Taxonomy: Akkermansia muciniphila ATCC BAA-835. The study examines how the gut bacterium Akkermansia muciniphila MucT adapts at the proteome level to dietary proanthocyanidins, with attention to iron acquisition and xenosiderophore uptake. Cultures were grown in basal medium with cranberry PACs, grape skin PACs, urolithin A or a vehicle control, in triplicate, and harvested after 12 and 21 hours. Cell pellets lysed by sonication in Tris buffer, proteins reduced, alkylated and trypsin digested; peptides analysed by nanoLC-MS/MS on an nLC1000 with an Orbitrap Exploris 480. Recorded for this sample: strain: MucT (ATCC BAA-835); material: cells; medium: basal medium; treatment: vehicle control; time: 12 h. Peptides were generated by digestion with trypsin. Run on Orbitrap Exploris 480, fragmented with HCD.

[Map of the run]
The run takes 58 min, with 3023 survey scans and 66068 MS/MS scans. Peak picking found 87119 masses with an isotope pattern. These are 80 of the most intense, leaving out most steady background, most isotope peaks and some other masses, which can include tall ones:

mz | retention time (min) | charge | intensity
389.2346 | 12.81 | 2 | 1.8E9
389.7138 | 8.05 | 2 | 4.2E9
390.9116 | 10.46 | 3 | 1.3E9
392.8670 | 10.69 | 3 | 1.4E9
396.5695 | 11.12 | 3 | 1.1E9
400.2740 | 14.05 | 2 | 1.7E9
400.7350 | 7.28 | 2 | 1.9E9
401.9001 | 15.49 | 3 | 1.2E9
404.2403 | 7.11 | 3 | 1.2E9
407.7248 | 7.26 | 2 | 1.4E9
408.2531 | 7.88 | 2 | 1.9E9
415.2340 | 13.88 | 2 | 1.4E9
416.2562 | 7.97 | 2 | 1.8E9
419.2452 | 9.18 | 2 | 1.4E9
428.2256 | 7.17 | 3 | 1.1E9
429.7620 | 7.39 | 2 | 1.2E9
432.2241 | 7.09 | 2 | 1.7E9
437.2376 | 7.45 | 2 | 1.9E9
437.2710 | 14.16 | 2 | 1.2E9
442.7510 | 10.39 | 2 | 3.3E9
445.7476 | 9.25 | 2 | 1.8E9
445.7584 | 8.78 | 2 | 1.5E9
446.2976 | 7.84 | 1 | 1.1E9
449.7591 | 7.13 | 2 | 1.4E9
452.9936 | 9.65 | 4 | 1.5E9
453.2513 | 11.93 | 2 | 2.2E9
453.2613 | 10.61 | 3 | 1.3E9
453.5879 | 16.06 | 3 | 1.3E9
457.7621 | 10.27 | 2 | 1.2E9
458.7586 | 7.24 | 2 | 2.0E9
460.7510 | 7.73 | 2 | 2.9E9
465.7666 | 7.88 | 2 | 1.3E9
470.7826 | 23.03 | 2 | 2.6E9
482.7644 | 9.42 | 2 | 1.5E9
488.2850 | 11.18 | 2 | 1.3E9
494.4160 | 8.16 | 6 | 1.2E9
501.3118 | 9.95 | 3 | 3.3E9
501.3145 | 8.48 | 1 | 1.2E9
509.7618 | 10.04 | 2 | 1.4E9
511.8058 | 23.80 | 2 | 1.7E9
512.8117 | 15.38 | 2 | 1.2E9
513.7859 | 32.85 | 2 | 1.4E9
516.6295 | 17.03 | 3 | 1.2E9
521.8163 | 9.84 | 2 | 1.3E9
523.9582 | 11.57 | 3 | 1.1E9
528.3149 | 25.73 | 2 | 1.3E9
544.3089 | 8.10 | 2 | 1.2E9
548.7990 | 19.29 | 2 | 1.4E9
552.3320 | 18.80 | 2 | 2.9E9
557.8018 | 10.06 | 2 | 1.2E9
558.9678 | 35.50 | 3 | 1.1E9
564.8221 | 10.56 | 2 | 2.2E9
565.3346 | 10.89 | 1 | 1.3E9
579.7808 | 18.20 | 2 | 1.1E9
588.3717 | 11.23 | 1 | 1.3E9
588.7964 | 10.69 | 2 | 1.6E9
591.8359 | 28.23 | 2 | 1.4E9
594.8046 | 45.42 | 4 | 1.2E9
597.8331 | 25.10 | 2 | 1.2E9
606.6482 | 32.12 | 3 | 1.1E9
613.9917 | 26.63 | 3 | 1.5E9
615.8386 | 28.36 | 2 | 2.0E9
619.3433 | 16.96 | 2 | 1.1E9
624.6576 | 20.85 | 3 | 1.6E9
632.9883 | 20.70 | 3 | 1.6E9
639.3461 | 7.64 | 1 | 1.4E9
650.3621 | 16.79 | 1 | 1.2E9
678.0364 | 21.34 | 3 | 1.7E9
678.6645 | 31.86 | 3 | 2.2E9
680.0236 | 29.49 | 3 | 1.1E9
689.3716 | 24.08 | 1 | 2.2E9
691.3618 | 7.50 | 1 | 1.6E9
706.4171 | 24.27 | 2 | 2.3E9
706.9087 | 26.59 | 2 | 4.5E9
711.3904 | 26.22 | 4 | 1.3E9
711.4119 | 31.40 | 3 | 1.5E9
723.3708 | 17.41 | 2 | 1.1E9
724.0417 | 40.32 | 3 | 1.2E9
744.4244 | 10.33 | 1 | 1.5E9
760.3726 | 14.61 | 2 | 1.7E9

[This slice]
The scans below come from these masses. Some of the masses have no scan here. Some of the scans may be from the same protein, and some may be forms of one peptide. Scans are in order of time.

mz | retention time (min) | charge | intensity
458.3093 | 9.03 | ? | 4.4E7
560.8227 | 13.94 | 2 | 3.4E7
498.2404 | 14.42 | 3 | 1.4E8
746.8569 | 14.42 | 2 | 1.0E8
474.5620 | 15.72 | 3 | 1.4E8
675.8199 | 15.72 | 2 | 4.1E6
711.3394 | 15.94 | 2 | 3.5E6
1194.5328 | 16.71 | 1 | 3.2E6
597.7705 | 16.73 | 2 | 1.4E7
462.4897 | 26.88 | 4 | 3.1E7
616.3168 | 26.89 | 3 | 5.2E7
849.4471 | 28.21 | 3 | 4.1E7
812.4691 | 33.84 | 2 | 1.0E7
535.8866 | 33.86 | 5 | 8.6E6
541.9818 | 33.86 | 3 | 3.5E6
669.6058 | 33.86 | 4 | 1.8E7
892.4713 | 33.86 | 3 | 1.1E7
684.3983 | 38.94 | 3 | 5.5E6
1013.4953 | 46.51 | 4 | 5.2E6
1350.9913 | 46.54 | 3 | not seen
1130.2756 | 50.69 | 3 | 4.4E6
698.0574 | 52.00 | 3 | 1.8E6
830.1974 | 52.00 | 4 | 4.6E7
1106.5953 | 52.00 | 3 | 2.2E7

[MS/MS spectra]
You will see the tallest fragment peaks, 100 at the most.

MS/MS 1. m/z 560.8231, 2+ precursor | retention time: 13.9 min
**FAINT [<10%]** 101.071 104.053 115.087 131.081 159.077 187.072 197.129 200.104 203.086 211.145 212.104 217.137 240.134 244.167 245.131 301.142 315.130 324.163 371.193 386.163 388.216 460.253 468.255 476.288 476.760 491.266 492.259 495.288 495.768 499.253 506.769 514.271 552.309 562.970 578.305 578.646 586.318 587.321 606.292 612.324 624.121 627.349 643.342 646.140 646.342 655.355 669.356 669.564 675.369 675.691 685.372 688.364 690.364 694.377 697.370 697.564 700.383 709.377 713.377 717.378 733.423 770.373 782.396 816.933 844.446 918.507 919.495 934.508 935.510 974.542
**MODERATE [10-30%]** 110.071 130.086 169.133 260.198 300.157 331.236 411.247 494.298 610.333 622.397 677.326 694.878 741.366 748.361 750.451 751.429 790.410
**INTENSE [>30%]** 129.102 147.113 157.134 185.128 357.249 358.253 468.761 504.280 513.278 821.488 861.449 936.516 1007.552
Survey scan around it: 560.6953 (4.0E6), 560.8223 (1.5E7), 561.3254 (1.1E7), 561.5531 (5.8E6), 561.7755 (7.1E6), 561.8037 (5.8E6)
Candidates, best first:
* IADAQKYALK (confidence 0.99)
Protein: Carboxyl transferase (Amuc_0201, B2UM96)
Peaks accounted for: 101.071 imm Q; 129.102 y1-H2O; 130.086 y1-NH3; 147.113 y1; 157.134 a2; 159.077 internal AD-CO; 185.128 b2; 187.072 internal AD; 200.104 internal AQ; 260.198 y2; 300.157 b3; 315.130 internal DAQ; 331.236 y3; 371.193 b4; 411.247 y7++; 460.253 y8-NH3++; 468.761 y8++; 476.288 y4-H2O; 494.298 y4; 495.768 y9-NH3++; 499.253 b5; 504.280 y9++; 552.309 parent-NH3++; 622.397 y5; 627.349 b6; 733.423 y6-NH3; 750.451 y6; 790.410 b7; 821.488 y7; 861.449 b8; 918.507 y8-H2O; 919.495 y8-NH3; 936.516 y8; 1007.552 y9

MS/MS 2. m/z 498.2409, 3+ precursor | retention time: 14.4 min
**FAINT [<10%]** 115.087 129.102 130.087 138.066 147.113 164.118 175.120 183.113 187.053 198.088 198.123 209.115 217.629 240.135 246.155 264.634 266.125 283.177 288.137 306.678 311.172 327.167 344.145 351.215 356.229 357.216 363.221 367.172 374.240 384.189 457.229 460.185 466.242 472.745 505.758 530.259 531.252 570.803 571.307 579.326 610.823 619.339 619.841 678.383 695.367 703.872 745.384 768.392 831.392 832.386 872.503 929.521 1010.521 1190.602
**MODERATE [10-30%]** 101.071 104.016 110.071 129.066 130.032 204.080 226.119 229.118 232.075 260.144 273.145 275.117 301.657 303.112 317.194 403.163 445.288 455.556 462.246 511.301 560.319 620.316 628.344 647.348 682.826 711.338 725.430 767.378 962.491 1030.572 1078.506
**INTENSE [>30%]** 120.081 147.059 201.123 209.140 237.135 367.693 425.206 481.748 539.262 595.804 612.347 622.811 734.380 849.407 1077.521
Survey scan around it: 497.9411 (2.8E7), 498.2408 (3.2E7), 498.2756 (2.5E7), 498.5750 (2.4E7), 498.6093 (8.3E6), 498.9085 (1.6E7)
Candidates, best first:
* AGC[Propionamide]LDIDSSDKAAR (confidence 0.90)
Protein: Carboxyl transferase (Amuc_0201, B2UM96)
Peaks accounted for: 101.071 a2; 129.066 b2; 175.120 y1; 201.123 internal LD-CO; 204.080 internal GC[Propionamide]-CO; 229.118 internal LD; 232.075 internal GC[Propionamide]; 246.155 y2; 260.144 internal C[Propionamide]L-CO; 275.117 a3; 288.137 internal C[Propionamide]L; 303.112 b3; 317.194 y3; 344.145 internal DID; 367.693 y7++; 403.163 internal C[Propionamide]LD; 425.206 y8++; 445.288 y4; 455.556 y12+++; 457.229 internal LDID; 460.185 internal GC[Propionamide]LD; 472.745 y9-H2O++; 481.748 y9++; 530.259 y10-H2O++; 539.262 y10++; 560.319 y5; 595.804 y11++; 647.348 y6; 682.826 y12++; 711.338 y13++; 734.380 y7; 831.392 y8-H2O; 832.386 y8-NH3; 849.407 y8; 962.491 y9; 1077.521 y10; 1190.602 y11

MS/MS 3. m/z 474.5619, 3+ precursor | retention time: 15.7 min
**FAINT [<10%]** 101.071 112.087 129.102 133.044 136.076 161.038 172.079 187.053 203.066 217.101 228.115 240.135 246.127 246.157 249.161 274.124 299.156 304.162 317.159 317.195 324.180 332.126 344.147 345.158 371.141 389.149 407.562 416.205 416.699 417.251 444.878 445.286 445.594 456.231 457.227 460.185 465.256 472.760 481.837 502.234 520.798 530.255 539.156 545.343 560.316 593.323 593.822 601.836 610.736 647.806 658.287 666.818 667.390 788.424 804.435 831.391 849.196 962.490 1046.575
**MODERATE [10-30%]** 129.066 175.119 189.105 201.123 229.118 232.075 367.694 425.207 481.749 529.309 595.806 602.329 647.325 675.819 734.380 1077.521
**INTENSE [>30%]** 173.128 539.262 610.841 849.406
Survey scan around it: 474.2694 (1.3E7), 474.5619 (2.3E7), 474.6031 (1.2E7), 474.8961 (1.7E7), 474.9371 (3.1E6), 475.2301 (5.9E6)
Relative to scan 2, this peptide measures about 71.04 Da lighter. Recurring here: scan 2's y7++, y8, y8++, y9, y9++, y10, y10++ and y11++. Moved by the same mass, divided by the ion's charge: scan 2's b3 to 232.075, y13++ to 675.819.
Candidates, best first:
* AGCLDIDSSDKAAR (confidence 0.99)
Protein: Carboxyl transferase (Amuc_0201, B2UM96)
Peaks accounted for: 101.071 a2; 112.087 imm R-NH3; 129.066 b2; 133.044 internal GC-CO; 161.038 internal GC; 175.119 y1; 189.105 internal CL-CO; 201.123 internal LD-CO; 203.066 internal DS; 217.101 internal CL; 229.118 internal LD; 232.075 b3; 246.157 y2; 274.124 internal GCL; 317.195 y3; 324.180 y6++; 332.126 internal CLD; 344.147 internal DID; 345.158 b4; 367.694 y7++; 389.149 internal GCLD; 416.205 y8-H2O++; 425.207 y8++; 445.286 y4; 457.227 internal LDID; 460.185 b5; 481.749 y9++; 530.255 y10-H2O++; 539.262 y10++; 560.316 y5; 595.806 y11++; 666.818 y13-H2O++; 675.819 y13++; 734.380 y7; 831.391 y8-H2O; 849.406 y8; 962.490 y9; 1077.521 y10

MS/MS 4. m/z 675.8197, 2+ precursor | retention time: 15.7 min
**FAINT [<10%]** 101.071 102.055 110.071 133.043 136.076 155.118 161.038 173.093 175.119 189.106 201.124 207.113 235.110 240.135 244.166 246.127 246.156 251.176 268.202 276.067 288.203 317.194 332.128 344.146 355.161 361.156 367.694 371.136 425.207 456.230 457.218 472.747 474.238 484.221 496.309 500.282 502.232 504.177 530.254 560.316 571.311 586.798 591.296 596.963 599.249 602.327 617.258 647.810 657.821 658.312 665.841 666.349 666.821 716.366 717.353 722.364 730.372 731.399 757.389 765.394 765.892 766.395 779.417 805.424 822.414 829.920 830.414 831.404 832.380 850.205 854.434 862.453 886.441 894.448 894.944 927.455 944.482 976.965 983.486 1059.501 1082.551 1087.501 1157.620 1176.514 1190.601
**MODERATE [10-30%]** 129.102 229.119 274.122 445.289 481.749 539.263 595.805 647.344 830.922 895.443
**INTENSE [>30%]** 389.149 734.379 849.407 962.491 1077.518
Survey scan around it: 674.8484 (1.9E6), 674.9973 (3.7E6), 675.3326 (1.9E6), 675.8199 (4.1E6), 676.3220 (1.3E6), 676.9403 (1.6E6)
Compared with scan 3, this peptide measures about 71.04 Da lighter. The two peak together, so the shorter may have broken off the longer in the ion source. Shared peaks include scan 3's y7++, y8, y8++, y9, y9++, y10, y10++ and y11++. Shifted by that mass: scan 3's b3 to 161.038 (b2 here), b4 to 274.122 (b3 here), b5 to 389.149 (b4 here).
Candidates, best first:
* GCLDIDSSDKAAR (confidence 0.99)
Protein: Carboxyl transferase (Amuc_0201, B2UM96)
Peaks accounted for: 133.043 a2; 161.038 b2; 175.119 y1; 201.124 internal LD-CO; 229.119 internal LD; 246.127 a3; 246.156 y2; 274.122 b3; 317.194 y3; 332.128 internal CLD; 344.146 internal DID; 361.156 a4; 367.694 y7++; 371.136 b4-H2O; 389.149 b4; 425.207 y8++; 445.289 y4; 472.747 y9-H2O++; 474.238 a5; 481.749 y9++; 484.221 b5-H2O; 502.232 b5; 530.254 y10-H2O++; 539.263 y10++; 560.316 y5; 586.798 y11-H2O++; 595.805 y11++; 599.249 b6-H2O; 617.258 b6; 647.344 y6; 666.821 parent-H2O++; 716.366 y7-H2O; 717.353 y7-NH3; 734.379 y7; 832.380 y8-NH3; 849.407 y8; 944.482 y9-H2O; 962.491 y9; 1059.501 y10-H2O; 1077.518 y10; 1176.514 b12; 1190.601 y11

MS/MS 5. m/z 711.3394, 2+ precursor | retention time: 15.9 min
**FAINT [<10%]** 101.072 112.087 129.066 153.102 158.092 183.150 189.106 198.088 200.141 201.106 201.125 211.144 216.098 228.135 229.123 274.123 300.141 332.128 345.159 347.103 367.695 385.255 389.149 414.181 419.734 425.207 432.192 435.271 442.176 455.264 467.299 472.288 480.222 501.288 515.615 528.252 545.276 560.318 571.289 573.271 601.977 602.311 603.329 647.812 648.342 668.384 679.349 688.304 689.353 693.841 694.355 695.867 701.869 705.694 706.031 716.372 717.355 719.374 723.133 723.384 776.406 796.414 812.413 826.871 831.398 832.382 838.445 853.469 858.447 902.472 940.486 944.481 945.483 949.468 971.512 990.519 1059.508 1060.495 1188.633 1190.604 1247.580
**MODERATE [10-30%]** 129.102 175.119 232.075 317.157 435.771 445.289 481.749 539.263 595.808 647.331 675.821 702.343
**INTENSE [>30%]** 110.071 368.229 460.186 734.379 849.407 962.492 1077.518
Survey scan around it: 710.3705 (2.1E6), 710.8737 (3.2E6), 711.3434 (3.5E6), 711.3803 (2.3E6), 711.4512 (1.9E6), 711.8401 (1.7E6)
The same neutral mass as scan 3, at another charge and at about the same time. Shared peaks include scan 3's y8, y8++, y9, y9++, y10, y10++, y11++ and y13++.
Candidates, best first:
* AGCLDIDSSDKAAR (confidence 0.99)
Protein: Carboxyl transferase (Amuc_0201, B2UM96)
Peaks accounted for: 101.072 a2; 112.087 imm R-NH3; 129.066 b2; 158.092 y1-NH3; 175.119 y1; 200.141 internal KA; 232.075 b3; 274.123 internal GCL; 332.128 internal CLD; 345.159 b4; 367.695 y7++; 389.149 internal GCLD; 425.207 y8++; 432.192 a5; 442.176 b5-H2O; 445.289 y4; 460.186 b5; 481.749 y9++; 539.263 y10++; 545.276 a6; 560.318 y5; 573.271 b6; 595.808 y11++; 675.821 y13++; 688.304 b7; 716.372 y7-H2O; 717.355 y7-NH3; 734.379 y7; 831.398 y8-H2O; 832.382 y8-NH3; 849.407 y8; 944.481 y9-H2O; 945.483 y9-H2O M+1; 962.492 y9; 1059.508 y10-H2O; 1060.495 y10-NH3; 1077.518 y10; 1190.604 y11

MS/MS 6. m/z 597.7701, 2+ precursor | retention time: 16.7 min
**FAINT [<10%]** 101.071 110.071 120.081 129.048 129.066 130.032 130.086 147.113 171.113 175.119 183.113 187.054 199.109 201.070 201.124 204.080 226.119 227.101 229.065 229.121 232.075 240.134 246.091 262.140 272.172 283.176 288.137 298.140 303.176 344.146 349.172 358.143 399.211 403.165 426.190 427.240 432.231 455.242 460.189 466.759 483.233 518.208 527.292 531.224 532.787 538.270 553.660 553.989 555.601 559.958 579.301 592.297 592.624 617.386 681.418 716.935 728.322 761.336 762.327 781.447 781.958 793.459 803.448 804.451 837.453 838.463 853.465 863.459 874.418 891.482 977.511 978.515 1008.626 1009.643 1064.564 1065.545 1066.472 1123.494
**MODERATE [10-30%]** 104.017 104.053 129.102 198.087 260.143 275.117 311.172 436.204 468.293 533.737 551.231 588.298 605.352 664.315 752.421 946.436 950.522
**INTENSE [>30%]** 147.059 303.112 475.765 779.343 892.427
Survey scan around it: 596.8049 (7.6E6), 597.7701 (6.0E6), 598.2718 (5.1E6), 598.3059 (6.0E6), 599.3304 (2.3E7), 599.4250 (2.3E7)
Compared with scan 2, the neutral mass is about 298.18 Da lighter. Recurring here: scan 2's b2 and b3. Shifted by that mass: that scan's y4 to 147.113 (y1 here), y5 to 262.140 (y2 here), y6 to 349.172 (y3 here), y7 to 436.204 (y4 here), y8 to 551.231 (y5 here).
Candidates, best first:
* AGC[Propionamide]LDIDSSDK (confidence 0.90)
Protein: Carboxyl transferase (Amuc_0201, B2UM96)
Peaks accounted for: 101.071 a2; 129.066 b2; 129.102 y1-H2O; 130.086 y1-NH3; 147.113 y1; 204.080 internal GC[Propionamide]-CO; 232.075 internal GC[Propionamide]; 260.143 internal C[Propionamide]L-CO; 262.140 y2; 275.117 a3; 288.137 internal C[Propionamide]L; 303.112 b3; 344.146 internal DID; 349.172 y3; 403.165 internal C[Propionamide]LD; 436.204 y4; 460.189 internal GC[Propionamide]LD; 531.224 b5; 533.737 y9++; 551.231 y5; 664.315 y6; 761.336 y7-H2O; 779.343 y7; 874.418 y8-H2O; 892.427 y8; 1066.472 y9; 1123.494 y10

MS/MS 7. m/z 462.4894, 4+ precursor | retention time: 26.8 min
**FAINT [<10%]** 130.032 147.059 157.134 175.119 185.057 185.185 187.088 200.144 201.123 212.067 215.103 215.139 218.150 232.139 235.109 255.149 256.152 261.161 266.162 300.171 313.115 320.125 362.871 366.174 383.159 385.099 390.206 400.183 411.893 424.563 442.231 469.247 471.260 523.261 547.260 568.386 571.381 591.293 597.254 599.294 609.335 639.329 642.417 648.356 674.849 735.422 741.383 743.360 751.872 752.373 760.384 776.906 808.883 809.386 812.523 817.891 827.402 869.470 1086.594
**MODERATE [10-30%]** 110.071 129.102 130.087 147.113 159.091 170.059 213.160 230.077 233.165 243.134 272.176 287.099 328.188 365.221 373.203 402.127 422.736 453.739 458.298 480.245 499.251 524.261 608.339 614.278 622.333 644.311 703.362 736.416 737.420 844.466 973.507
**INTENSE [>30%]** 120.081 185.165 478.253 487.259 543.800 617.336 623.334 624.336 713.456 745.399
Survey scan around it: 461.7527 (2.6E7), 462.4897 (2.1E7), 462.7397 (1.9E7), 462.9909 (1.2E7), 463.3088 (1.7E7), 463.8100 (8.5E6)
Candidates, best first:
* LVDNGDFLEVHKDFAK (confidence 0.99)
Protein: Carboxyl transferase (Amuc_0201, B2UM96)
Peaks accounted for: 110.071 imm H; 120.081 imm F; 129.102 y1-H2O; 130.087 y1-NH3; 147.113 y1; 185.165 a2; 201.123 y2-NH3; 213.160 b2; 215.103 internal VD; 215.139 internal LE-CO; 218.150 y2; 230.077 internal DN; 233.165 internal FL-CO; 243.134 internal LE; 261.161 internal FL; 266.162 internal HK; 287.099 internal DNG; 320.125 internal GDF; 328.188 b3; 362.871 y9+++; 365.221 y3; 366.174 internal EVH; 373.203 y6++; 390.206 internal FLE; 402.127 internal DNGD; 411.893 y10+++; 422.736 y7++; 442.231 b4; 469.247 y12+++; 471.260 a5; 478.253 y8-H2O++; 480.245 y4; 487.259 y8++; 499.251 b5; 543.800 y9++; 597.254 b6-NH3; 608.339 y5; 614.278 b6; 617.336 y10++; 674.849 y11++; 703.362 y12++; 745.399 y6; 751.872 y13-NH3++; 752.373 y13-NH3++ M+1; 760.384 y13++; 808.883 y14-H2O++; 809.386 y14-NH3++; 817.891 y14++; 844.466 y7; 973.507 y8; 1086.594 y9

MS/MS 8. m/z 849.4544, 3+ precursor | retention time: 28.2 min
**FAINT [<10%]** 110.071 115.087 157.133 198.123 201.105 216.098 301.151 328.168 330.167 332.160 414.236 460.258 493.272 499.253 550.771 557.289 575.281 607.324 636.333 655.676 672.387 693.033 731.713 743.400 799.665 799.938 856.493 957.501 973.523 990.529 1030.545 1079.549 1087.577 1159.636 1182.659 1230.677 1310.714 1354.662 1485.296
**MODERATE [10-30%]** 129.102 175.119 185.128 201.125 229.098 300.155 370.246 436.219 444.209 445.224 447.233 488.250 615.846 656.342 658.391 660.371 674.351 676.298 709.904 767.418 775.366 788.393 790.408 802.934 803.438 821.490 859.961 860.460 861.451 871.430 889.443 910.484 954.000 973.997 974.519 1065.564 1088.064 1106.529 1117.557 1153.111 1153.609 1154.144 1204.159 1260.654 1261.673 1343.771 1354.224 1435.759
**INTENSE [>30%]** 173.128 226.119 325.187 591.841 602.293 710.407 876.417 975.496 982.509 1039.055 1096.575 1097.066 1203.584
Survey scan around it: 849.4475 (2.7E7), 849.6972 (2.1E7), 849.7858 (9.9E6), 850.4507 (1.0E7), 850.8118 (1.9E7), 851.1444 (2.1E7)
Relative to scan 1, the neutral mass is about 1425.71 Da heavier. Shared peaks include that scan's b2, b3, b5, b7 and b8.
Candidates, best first:
* IADAQKYALKAGIPMVTVNDSGGAR (confidence 0.99)
Protein: Carboxyl transferase (Amuc_0201, B2UM96)
Peaks accounted for: 157.133 a2; 175.119 y1; 185.128 b2; 300.155 b3; 328.168 internal PMV; 370.246 internal LKAG; 414.236 internal VTVN; 447.233 y5; 488.250 y10++; 499.253 b5; 602.293 y12++; 607.324 b12-NH3++; 615.846 b12++; 672.387 b13++; 676.298 y7; 775.366 y8; 790.408 b7; 861.451 b8; 876.417 y9; 957.501 b9-NH3; 974.519 b9; 975.496 y10; 1106.529 y11; 1203.584 y12; 1230.677 b12; 1343.771 b13

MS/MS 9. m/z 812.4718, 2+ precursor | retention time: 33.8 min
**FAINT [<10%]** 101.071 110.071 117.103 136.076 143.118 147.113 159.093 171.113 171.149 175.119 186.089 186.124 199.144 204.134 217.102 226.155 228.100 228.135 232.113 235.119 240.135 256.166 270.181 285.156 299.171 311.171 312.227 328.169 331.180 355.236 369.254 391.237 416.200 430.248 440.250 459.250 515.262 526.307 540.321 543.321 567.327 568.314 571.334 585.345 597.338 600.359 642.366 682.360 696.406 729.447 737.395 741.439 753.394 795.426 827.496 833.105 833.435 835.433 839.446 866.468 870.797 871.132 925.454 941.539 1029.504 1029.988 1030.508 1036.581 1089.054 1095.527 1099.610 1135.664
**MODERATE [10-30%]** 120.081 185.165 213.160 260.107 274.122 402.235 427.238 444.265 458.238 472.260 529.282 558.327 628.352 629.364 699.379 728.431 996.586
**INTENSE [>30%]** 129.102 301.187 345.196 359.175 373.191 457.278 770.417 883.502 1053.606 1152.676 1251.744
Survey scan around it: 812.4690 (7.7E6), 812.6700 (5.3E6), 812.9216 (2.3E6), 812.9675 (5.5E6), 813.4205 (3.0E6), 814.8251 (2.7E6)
Candidates, best first:
* ICGVVVGIIANQPNVK (confidence 0.99)
Protein: Carboxyl transferase (Amuc_0201, B2UM96)
Peaks accounted for: 101.071 imm Q; 129.102 y1-H2O; 143.118 internal GI-CO; 147.113 y1; 171.113 internal GI; 171.149 internal VV-CO; 186.089 internal AN; 199.144 internal VV; 217.102 b2; 256.166 internal GVV; 260.107 internal CGV; 270.181 internal VGI; 274.122 b3; 299.171 internal IAN; 311.171 internal PNV; 345.196 a4; 355.236 internal GVVV; 359.175 internal CGVV; 369.254 internal VVGI; 373.191 b4; 440.250 y4-NH3; 444.265 a5; 457.278 y4; 472.260 b5; 568.314 y5-NH3; 571.334 b6; 600.359 a7; 628.352 b7; 699.379 y6; 741.439 b8; 753.394 y7-NH3; 770.417 y7; 866.468 y8-NH3; 883.502 y8; 996.586 y9; 1036.581 y10-NH3; 1053.606 y10; 1152.676 y11; 1251.744 y12

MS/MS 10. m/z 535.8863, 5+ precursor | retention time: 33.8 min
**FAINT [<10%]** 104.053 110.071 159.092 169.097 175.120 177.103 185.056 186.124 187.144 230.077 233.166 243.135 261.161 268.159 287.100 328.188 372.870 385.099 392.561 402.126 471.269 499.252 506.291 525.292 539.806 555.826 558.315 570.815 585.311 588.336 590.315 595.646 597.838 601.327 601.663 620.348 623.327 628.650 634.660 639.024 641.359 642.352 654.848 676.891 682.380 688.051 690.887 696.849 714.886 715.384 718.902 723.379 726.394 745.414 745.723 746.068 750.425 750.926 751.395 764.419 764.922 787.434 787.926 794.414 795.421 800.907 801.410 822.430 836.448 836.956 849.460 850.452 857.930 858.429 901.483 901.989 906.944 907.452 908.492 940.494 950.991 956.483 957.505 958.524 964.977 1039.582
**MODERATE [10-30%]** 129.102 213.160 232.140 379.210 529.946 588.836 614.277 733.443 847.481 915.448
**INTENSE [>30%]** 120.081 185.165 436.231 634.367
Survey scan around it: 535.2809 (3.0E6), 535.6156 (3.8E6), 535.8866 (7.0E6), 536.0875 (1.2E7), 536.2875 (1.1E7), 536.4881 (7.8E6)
Relative to scan 7, the neutral mass is about 828.47 Da heavier. Shared peaks include that scan's b2, b3, b5 and b6. Shifted by that mass, divided by the ion's charge: that scan's y6++ to 787.434 (y14++ here), y7++ to 836.956 (y15++ here), y8++ to 901.483 (y16++ here), y9+++ to 639.024 (y17+++ here), y10+++ to 688.051 (y18+++ here).
Candidates, best first:
* LVDNGDFLEVHKDFAKNVVVGFGR (confidence 0.99)
Protein: Carboxyl transferase (Amuc_0201, B2UM96)
Peaks accounted for: 110.071 imm H; 120.081 imm F; 175.120 y1; 185.165 a2; 213.160 b2; 230.077 internal DN; 232.140 y2; 233.166 internal FL-CO; 243.135 internal LE; 261.161 internal FL; 287.100 internal DNG; 328.188 b3; 379.210 y3; 402.126 internal DNGD; 436.231 y4; 499.252 b5; 525.292 y14+++; 558.315 y15+++; 588.836 y11-NH3++; 601.327 y16+++; 601.663 y16+++ M+1; 614.277 b6; 634.367 y6; 639.024 y17+++; 654.848 y12++; 688.051 y18+++; 718.902 y13++; 726.394 y19+++; 733.443 y7; 787.434 y14++; 836.956 y15++; 847.481 y8; 901.483 y16++; 901.989 y16++ M+1

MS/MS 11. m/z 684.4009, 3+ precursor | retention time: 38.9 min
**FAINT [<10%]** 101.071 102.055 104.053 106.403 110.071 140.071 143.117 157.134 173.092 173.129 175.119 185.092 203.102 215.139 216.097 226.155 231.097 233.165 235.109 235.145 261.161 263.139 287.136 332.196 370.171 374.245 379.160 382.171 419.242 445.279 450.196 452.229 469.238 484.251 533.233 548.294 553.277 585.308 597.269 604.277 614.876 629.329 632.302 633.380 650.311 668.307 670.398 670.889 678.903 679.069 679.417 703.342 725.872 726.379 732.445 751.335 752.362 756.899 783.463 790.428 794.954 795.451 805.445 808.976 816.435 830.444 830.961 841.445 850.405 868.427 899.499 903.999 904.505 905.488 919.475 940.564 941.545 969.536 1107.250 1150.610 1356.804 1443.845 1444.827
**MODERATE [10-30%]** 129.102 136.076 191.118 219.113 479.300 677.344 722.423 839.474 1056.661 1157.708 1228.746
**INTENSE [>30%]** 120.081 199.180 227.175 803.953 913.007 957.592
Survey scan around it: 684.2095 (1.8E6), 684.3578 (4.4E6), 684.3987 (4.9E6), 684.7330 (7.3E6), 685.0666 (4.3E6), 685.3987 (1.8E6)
Candidates, best first:
* LIFAYSQATVPKVTLIMR (confidence 0.90)
Protein: Carboxyl transferase (Amuc_0201, B2UM96)
Peaks accounted for: 101.071 imm Q; 104.053 imm M; 120.081 imm F; 136.076 imm Y; 173.092 internal AT; 175.119 y1; 191.118 internal FA-CO; 199.180 a2; 215.139 internal TL; 216.097 internal SQ; 219.113 internal FA; 226.155 internal PK; 227.175 b2; 233.165 internal IF-CO; 235.109 internal AY; 261.161 internal IF; 287.136 internal SQA; 332.196 internal IFA; 374.245 b3; 379.160 internal YSQ; 419.242 y3; 445.279 b4; 450.196 internal AYSQ; 479.300 y8++; 614.876 y11++; 633.380 y5; 670.398 y12-NH3++; 678.903 y12++; 722.423 y13++; 732.445 y6; 794.954 y14-H2O++; 795.451 y14-H2O++ M+1; 803.953 y14++; 830.961 y15-NH3++; 839.474 y15++; 903.999 y16-H2O++; 904.505 y16-H2O++ M+1; 913.007 y16++; 940.564 y8-NH3; 957.592 y8; 1056.661 y9; 1157.708 y10; 1228.746 y11; 1356.804 y12; 1443.845 y13

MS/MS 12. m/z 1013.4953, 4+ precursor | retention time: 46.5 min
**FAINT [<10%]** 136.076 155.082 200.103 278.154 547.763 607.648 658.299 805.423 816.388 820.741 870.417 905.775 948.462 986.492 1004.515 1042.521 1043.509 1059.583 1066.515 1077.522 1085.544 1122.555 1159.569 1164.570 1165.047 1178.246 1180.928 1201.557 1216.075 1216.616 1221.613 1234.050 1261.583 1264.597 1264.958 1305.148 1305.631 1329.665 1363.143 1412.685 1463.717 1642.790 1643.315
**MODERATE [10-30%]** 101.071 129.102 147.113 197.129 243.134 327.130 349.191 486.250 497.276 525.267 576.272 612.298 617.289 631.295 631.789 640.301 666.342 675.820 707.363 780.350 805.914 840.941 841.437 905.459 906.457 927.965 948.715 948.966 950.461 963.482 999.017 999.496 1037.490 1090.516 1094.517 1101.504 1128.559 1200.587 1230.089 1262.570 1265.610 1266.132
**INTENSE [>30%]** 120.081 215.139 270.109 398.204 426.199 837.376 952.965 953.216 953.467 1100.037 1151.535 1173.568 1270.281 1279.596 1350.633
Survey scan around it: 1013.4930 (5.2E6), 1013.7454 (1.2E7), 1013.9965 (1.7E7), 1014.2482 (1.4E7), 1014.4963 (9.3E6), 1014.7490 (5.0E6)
Candidates, best first:
* EIPGDGVVSGFGLVDGRPVAC[Propionamide]AASDFLAQGGSLGYMHAMK (confidence 0.30)
Protein: Carboxyl transferase (Amuc_0201, B2UM96), if the peptide is right
Peaks accounted for: 101.071 imm Q; 120.081 imm F; 129.102 y1-H2O; 136.076 imm Y; 147.113 y1; 215.139 a2; 243.134 b2; 270.109 internal PGD; 278.154 y2; 327.130 internal PGDG; 349.191 y3; 426.199 internal PGDGV; 486.250 y4; 525.267 internal PGDGVV; 547.763 y10++; 576.272 y11++; 617.289 y5; 631.295 y12-H2O++; 631.789 y12-NH3++; 640.301 y12++; 675.820 y13++; 780.350 y6; 837.376 y7; 870.417 y25+++; 950.461 y8; 952.965 y38++++; 953.216 y38++++ M+1; 953.467 y38++++ M+2; 1037.490 y9; 1066.515 y31+++; 1094.517 y10; 1128.559 y33+++; 1151.535 y11; 1261.583 y12-H2O; 1262.570 y12-NH3; 1270.281 y38+++; 1279.596 y12; 1350.633 y13; 1463.717 y14; 1642.790 y32++

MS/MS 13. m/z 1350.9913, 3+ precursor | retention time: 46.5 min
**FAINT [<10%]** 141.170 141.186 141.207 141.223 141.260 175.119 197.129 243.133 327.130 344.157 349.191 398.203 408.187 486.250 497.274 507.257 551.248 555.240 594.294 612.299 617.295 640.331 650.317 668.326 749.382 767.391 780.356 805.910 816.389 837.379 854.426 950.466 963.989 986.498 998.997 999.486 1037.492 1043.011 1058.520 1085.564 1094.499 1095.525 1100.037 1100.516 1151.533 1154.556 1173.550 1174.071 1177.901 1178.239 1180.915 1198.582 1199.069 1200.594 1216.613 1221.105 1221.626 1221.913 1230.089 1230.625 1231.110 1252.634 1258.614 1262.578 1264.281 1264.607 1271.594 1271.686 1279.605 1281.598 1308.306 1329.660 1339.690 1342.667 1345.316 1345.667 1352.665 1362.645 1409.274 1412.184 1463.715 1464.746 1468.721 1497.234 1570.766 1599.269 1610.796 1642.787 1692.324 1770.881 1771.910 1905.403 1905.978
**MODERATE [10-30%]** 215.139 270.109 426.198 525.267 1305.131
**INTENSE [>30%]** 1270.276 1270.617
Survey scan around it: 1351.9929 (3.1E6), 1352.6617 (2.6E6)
Candidates, best first:
* EIPGDGVVSGFGLVDGRPVAC[Propionamide]AASDFLAQGGSLGYMHAMK (confidence 0.65)
Protein: Carboxyl transferase (Amuc_0201, B2UM96), if the peptide is right
Peaks accounted for: 215.139 a2; 243.133 b2; 270.109 internal PGD; 327.130 internal PGDG; 349.191 y3; 426.198 internal PGDGV; 486.250 y4; 525.267 internal PGDGVV; 551.248 b6-H2O; 617.295 y5; 640.331 a7; 650.317 b7-H2O; 668.326 b7; 749.382 b8-H2O; 767.391 b8; 780.356 y6; 805.910 y15++; 837.379 y7; 854.426 b9; 950.466 y8; 1037.492 y9; 1058.520 b11; 1094.499 y10; 1100.516 y21++; 1151.533 y11; 1154.556 b24-H2O++; 1198.582 y23++; 1221.105 b25++; 1262.578 y12-NH3; 1279.605 y12; 1305.131 y25++; 1342.667 b27-NH3++; 1345.316 parent-NH3+++; 1362.645 y26++; 1412.184 y27++; 1463.715 y14; 1468.721 y28++; 1497.234 y29++; 1570.766 y30++; 1599.269 y31++; 1610.796 y15; 1642.787 y32++; 1692.324 y33++; 1905.978 b20-NH3

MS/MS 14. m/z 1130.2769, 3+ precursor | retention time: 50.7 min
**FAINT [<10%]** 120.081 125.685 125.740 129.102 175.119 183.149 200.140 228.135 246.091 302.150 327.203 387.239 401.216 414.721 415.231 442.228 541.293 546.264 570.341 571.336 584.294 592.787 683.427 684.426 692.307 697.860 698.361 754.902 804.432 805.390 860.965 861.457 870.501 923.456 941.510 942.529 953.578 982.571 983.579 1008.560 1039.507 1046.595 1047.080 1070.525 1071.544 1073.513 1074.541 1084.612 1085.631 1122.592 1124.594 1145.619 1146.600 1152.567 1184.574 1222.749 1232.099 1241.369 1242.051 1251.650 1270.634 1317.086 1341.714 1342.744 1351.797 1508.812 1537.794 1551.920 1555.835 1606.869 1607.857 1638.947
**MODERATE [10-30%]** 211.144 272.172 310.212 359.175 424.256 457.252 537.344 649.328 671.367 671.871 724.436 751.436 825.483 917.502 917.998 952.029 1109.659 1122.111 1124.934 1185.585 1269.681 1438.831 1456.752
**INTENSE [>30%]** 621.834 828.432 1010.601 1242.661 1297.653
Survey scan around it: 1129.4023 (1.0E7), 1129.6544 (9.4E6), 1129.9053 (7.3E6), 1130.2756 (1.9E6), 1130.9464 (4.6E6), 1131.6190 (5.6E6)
Candidates, best first:
* FIRFC[Propionamide]NAFNIPLVNLVDVPGFLPGKNQER (confidence 0.65)
Protein: Carboxyl transferase (Amuc_0201, B2UM96), if the peptide is right
Peaks accounted for: 120.081 imm F; 175.119 y1; 302.150 internal PGF; 310.212 internal PLV; 327.203 internal LVN; 401.216 internal VPGF; 414.721 y7++; 424.256 internal PLVN; 442.228 internal NLVD; 537.344 internal PLVNL; 546.264 y4; 592.787 b9++; 621.834 y11++; 649.328 b10++; 671.367 y12++; 671.871 y12++ M+1; 697.860 b11++; 698.361 b11++ M+1; 828.432 y7; 860.965 b14++; 917.502 b15++; 917.998 b15++ M+1; 923.456 b7; 941.510 y8; 1046.595 y19++; 1070.525 b8; 1071.544 y9-NH3; 1122.592 b19++; 1124.594 parent-NH3+++; 1124.934 parent-NH3+++ M+1; 1145.619 y10; 1184.574 b9; 1185.585 b9 M+1; 1242.661 y11; 1297.653 b10; 1341.714 y12; 1456.752 y13; 1537.794 y14-H2O; 1555.835 y14; 1606.869 b13; 1607.857 b28++

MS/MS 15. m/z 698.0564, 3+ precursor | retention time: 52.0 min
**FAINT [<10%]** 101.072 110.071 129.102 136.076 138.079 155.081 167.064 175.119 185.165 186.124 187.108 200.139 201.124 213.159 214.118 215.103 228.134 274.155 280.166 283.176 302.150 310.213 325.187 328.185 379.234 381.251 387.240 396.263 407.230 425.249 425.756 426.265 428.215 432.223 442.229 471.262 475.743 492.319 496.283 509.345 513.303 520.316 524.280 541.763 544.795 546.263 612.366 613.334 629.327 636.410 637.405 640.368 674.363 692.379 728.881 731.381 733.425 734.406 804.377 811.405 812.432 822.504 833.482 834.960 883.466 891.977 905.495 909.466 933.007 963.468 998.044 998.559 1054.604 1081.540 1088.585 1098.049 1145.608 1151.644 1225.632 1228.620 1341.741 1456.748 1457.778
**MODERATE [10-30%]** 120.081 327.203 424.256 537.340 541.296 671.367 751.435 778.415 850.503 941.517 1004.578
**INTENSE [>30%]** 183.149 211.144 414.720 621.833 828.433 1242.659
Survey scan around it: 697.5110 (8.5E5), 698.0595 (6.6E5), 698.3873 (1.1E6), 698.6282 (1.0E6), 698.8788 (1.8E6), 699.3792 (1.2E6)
Candidates, best first:
* PLVNLVDVPGFLPGKNQER (confidence 0.99)
Protein: Carboxyl transferase (Amuc_0201, B2UM96)
Peaks accounted for: 101.072 imm Q; 120.081 imm F; 155.081 internal PG; 175.119 y1; 183.149 a2; 185.165 internal LV-CO; 186.124 internal GK; 187.108 internal VD-CO; 200.139 internal NL-CO; 211.144 b2; 213.159 internal LV; 214.118 internal VN; 215.103 internal VD; 228.134 internal NL; 283.176 internal PGK; 302.150 internal PGF; 310.213 b3; 327.203 internal LVN; 328.185 internal LVD; 396.263 a4; 407.230 b4-NH3; 414.720 y7++; 424.256 b4; 432.223 y3; 442.229 internal NLVD; 471.262 y8++; 509.345 a5; 520.316 b5-NH3; 537.340 b5; 544.795 y9++; 546.263 y4; 621.833 y11++; 636.410 b6; 671.367 y12++; 674.363 y5; 692.379 parent-NH3+++; 728.881 y13++; 731.381 y6; 733.425 b7-H2O; 734.406 b7-NH3; 751.435 b7; 778.415 y14++; 811.405 y7-NH3; 822.504 a8; 828.433 y7; 833.482 b8-NH3; 834.960 y15++; 850.503 b8; 883.466 y16-NH3++; 891.977 y16++; 933.007 y17-NH3++; 941.517 y8; 1004.578 b10; 1088.585 y9; 1145.608 y10; 1151.644 b11; 1225.632 y11-NH3; 1242.659 y11; 1456.748 y13

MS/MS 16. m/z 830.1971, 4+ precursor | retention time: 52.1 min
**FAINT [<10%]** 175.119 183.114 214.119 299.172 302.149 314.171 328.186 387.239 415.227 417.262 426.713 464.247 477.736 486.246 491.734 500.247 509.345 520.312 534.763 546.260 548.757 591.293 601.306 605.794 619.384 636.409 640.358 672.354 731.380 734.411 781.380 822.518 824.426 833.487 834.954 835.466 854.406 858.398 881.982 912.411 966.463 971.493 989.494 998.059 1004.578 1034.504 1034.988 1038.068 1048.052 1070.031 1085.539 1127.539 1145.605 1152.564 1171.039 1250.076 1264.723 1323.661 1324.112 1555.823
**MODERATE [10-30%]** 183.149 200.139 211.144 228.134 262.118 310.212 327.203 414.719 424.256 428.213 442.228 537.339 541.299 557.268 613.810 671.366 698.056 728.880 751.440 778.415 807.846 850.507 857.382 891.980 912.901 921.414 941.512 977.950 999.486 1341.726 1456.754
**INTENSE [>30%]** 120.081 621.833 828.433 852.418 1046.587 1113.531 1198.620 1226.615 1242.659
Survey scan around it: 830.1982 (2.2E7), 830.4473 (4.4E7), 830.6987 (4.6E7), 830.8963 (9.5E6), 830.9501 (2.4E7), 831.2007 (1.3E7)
Relative to scan 15, the neutral mass is about 1225.61 Da heavier. The two peak together, so the shorter may have broken off the longer in the ion source. Recurring here: scan 15's y11, y11++, y12++, y13, y13++, y14++, y15++ and y16++.
Candidates, best first:
* FIRFCNAFNIPLVNLVDVPGFLPGKNQER (confidence 0.99)
Protein: Carboxyl transferase (Amuc_0201, B2UM96)
Peaks accounted for: 120.081 imm F; 175.119 y1; 183.149 internal IP-CO; 200.139 internal NI-CO; 211.144 internal IP; 214.119 internal VN; 228.134 internal NI; 262.118 internal FN; 302.149 internal PGF; 310.212 internal PLV; 314.171 internal VDV; 327.203 internal LVN; 328.186 internal LVD; 414.719 y7++; 417.262 b3; 424.256 internal PLVN; 426.713 b7++; 442.228 internal NLVD; 491.734 b8-NH3++; 500.247 b8++; 537.339 internal PLVNL; 546.260 y4; 548.757 b9-NH3++; 557.268 b9++; 613.810 b10++; 621.833 y11++; 636.409 internal PLVNLV; 671.366 y12++; 698.056 y19+++; 728.880 y13++; 731.380 y6; 778.415 y14++; 781.380 b6; 824.426 a7; 828.433 y7; 834.954 y15++; 852.418 b7; 881.982 b15++; 891.980 y16++; 941.512 y8; 971.493 a8; 998.059 y18++; 999.486 b8; 1038.068 y19-NH3++; 1046.587 y19++; 1085.539 a9; 1113.531 b9; 1145.605 y10; 1198.620 a10; 1226.615 b10; 1242.659 y11; 1323.661 b11; 1341.726 y12; 1456.754 y13; 1555.823 y14

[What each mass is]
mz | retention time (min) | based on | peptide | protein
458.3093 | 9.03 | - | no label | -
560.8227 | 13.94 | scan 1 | IADAQKYALK | Carboxyl transferase (B2UM96)
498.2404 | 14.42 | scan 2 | AGC[Propionamide]LDIDSSDKAAR | Carboxyl transferase (B2UM96)
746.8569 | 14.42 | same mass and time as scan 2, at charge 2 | AGC[Propionamide]LDIDSSDKAAR | Carboxyl transferase (B2UM96)
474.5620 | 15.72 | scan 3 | AGCLDIDSSDKAAR | Carboxyl transferase (B2UM96)
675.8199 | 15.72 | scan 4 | GCLDIDSSDKAAR | Carboxyl transferase (B2UM96)
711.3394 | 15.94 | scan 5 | AGCLDIDSSDKAAR | Carboxyl transferase (B2UM96)
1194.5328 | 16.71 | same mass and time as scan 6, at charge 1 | AGC[Propionamide]LDIDSSDK | Carboxyl transferase (B2UM96)
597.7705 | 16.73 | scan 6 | AGC[Propionamide]LDIDSSDK | Carboxyl transferase (B2UM96)
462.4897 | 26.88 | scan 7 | LVDNGDFLEVHKDFAK | Carboxyl transferase (B2UM96)
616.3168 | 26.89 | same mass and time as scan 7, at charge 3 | LVDNGDFLEVHKDFAK | Carboxyl transferase (B2UM96)
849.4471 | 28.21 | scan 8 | IADAQKYALKAGIPMVTVNDSGGAR | Carboxyl transferase (B2UM96)
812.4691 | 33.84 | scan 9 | ICGVVVGIIANQPNVK | Carboxyl transferase (B2UM96)
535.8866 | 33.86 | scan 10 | LVDNGDFLEVHKDFAKNVVVGFGR | Carboxyl transferase (B2UM96)
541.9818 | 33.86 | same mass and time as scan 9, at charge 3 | ICGVVVGIIANQPNVK | Carboxyl transferase (B2UM96)
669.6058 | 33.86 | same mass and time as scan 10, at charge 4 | LVDNGDFLEVHKDFAKNVVVGFGR | Carboxyl transferase (B2UM96)
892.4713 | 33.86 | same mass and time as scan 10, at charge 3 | LVDNGDFLEVHKDFAKNVVVGFGR | Carboxyl transferase (B2UM96)
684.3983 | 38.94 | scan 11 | LIFAYSQATVPKVTLIMR | Carboxyl transferase (B2UM96)
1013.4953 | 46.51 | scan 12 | EIPGDGVVSGFGLVDGRPVAC[Propionamide]AASDFLAQGGSLGYMHAMK (only a guess) | Carboxyl transferase (B2UM96), if the peptide is right
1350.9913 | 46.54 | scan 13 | EIPGDGVVSGFGLVDGRPVAC[Propionamide]AASDFLAQGGSLGYMHAMK (uncertain) | Carboxyl transferase (B2UM96), if the peptide is right
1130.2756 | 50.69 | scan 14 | FIRFC[Propionamide]NAFNIPLVNLVDVPGFLPGKNQER (uncertain) | Carboxyl transferase (B2UM96), if the peptide is right
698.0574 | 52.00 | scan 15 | PLVNLVDVPGFLPGKNQER | Carboxyl transferase (B2UM96)
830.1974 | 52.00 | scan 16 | FIRFCNAFNIPLVNLVDVPGFLPGKNQER | Carboxyl transferase (B2UM96)
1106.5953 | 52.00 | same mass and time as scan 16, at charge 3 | FIRFCNAFNIPLVNLVDVPGFLPGKNQER | Carboxyl transferase (B2UM96)

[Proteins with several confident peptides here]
- Scans 1, 2, 3, 4, 5, 6, 7, 8, 9, 10, 11, 15 and 16: 11 peptides of Carboxyl transferase (Amuc_0201, B2UM96). These scans cover residues 111-135, 294-376 and 386-403 of its 521 residues. Scans 12, 13 and 14 may belong here too.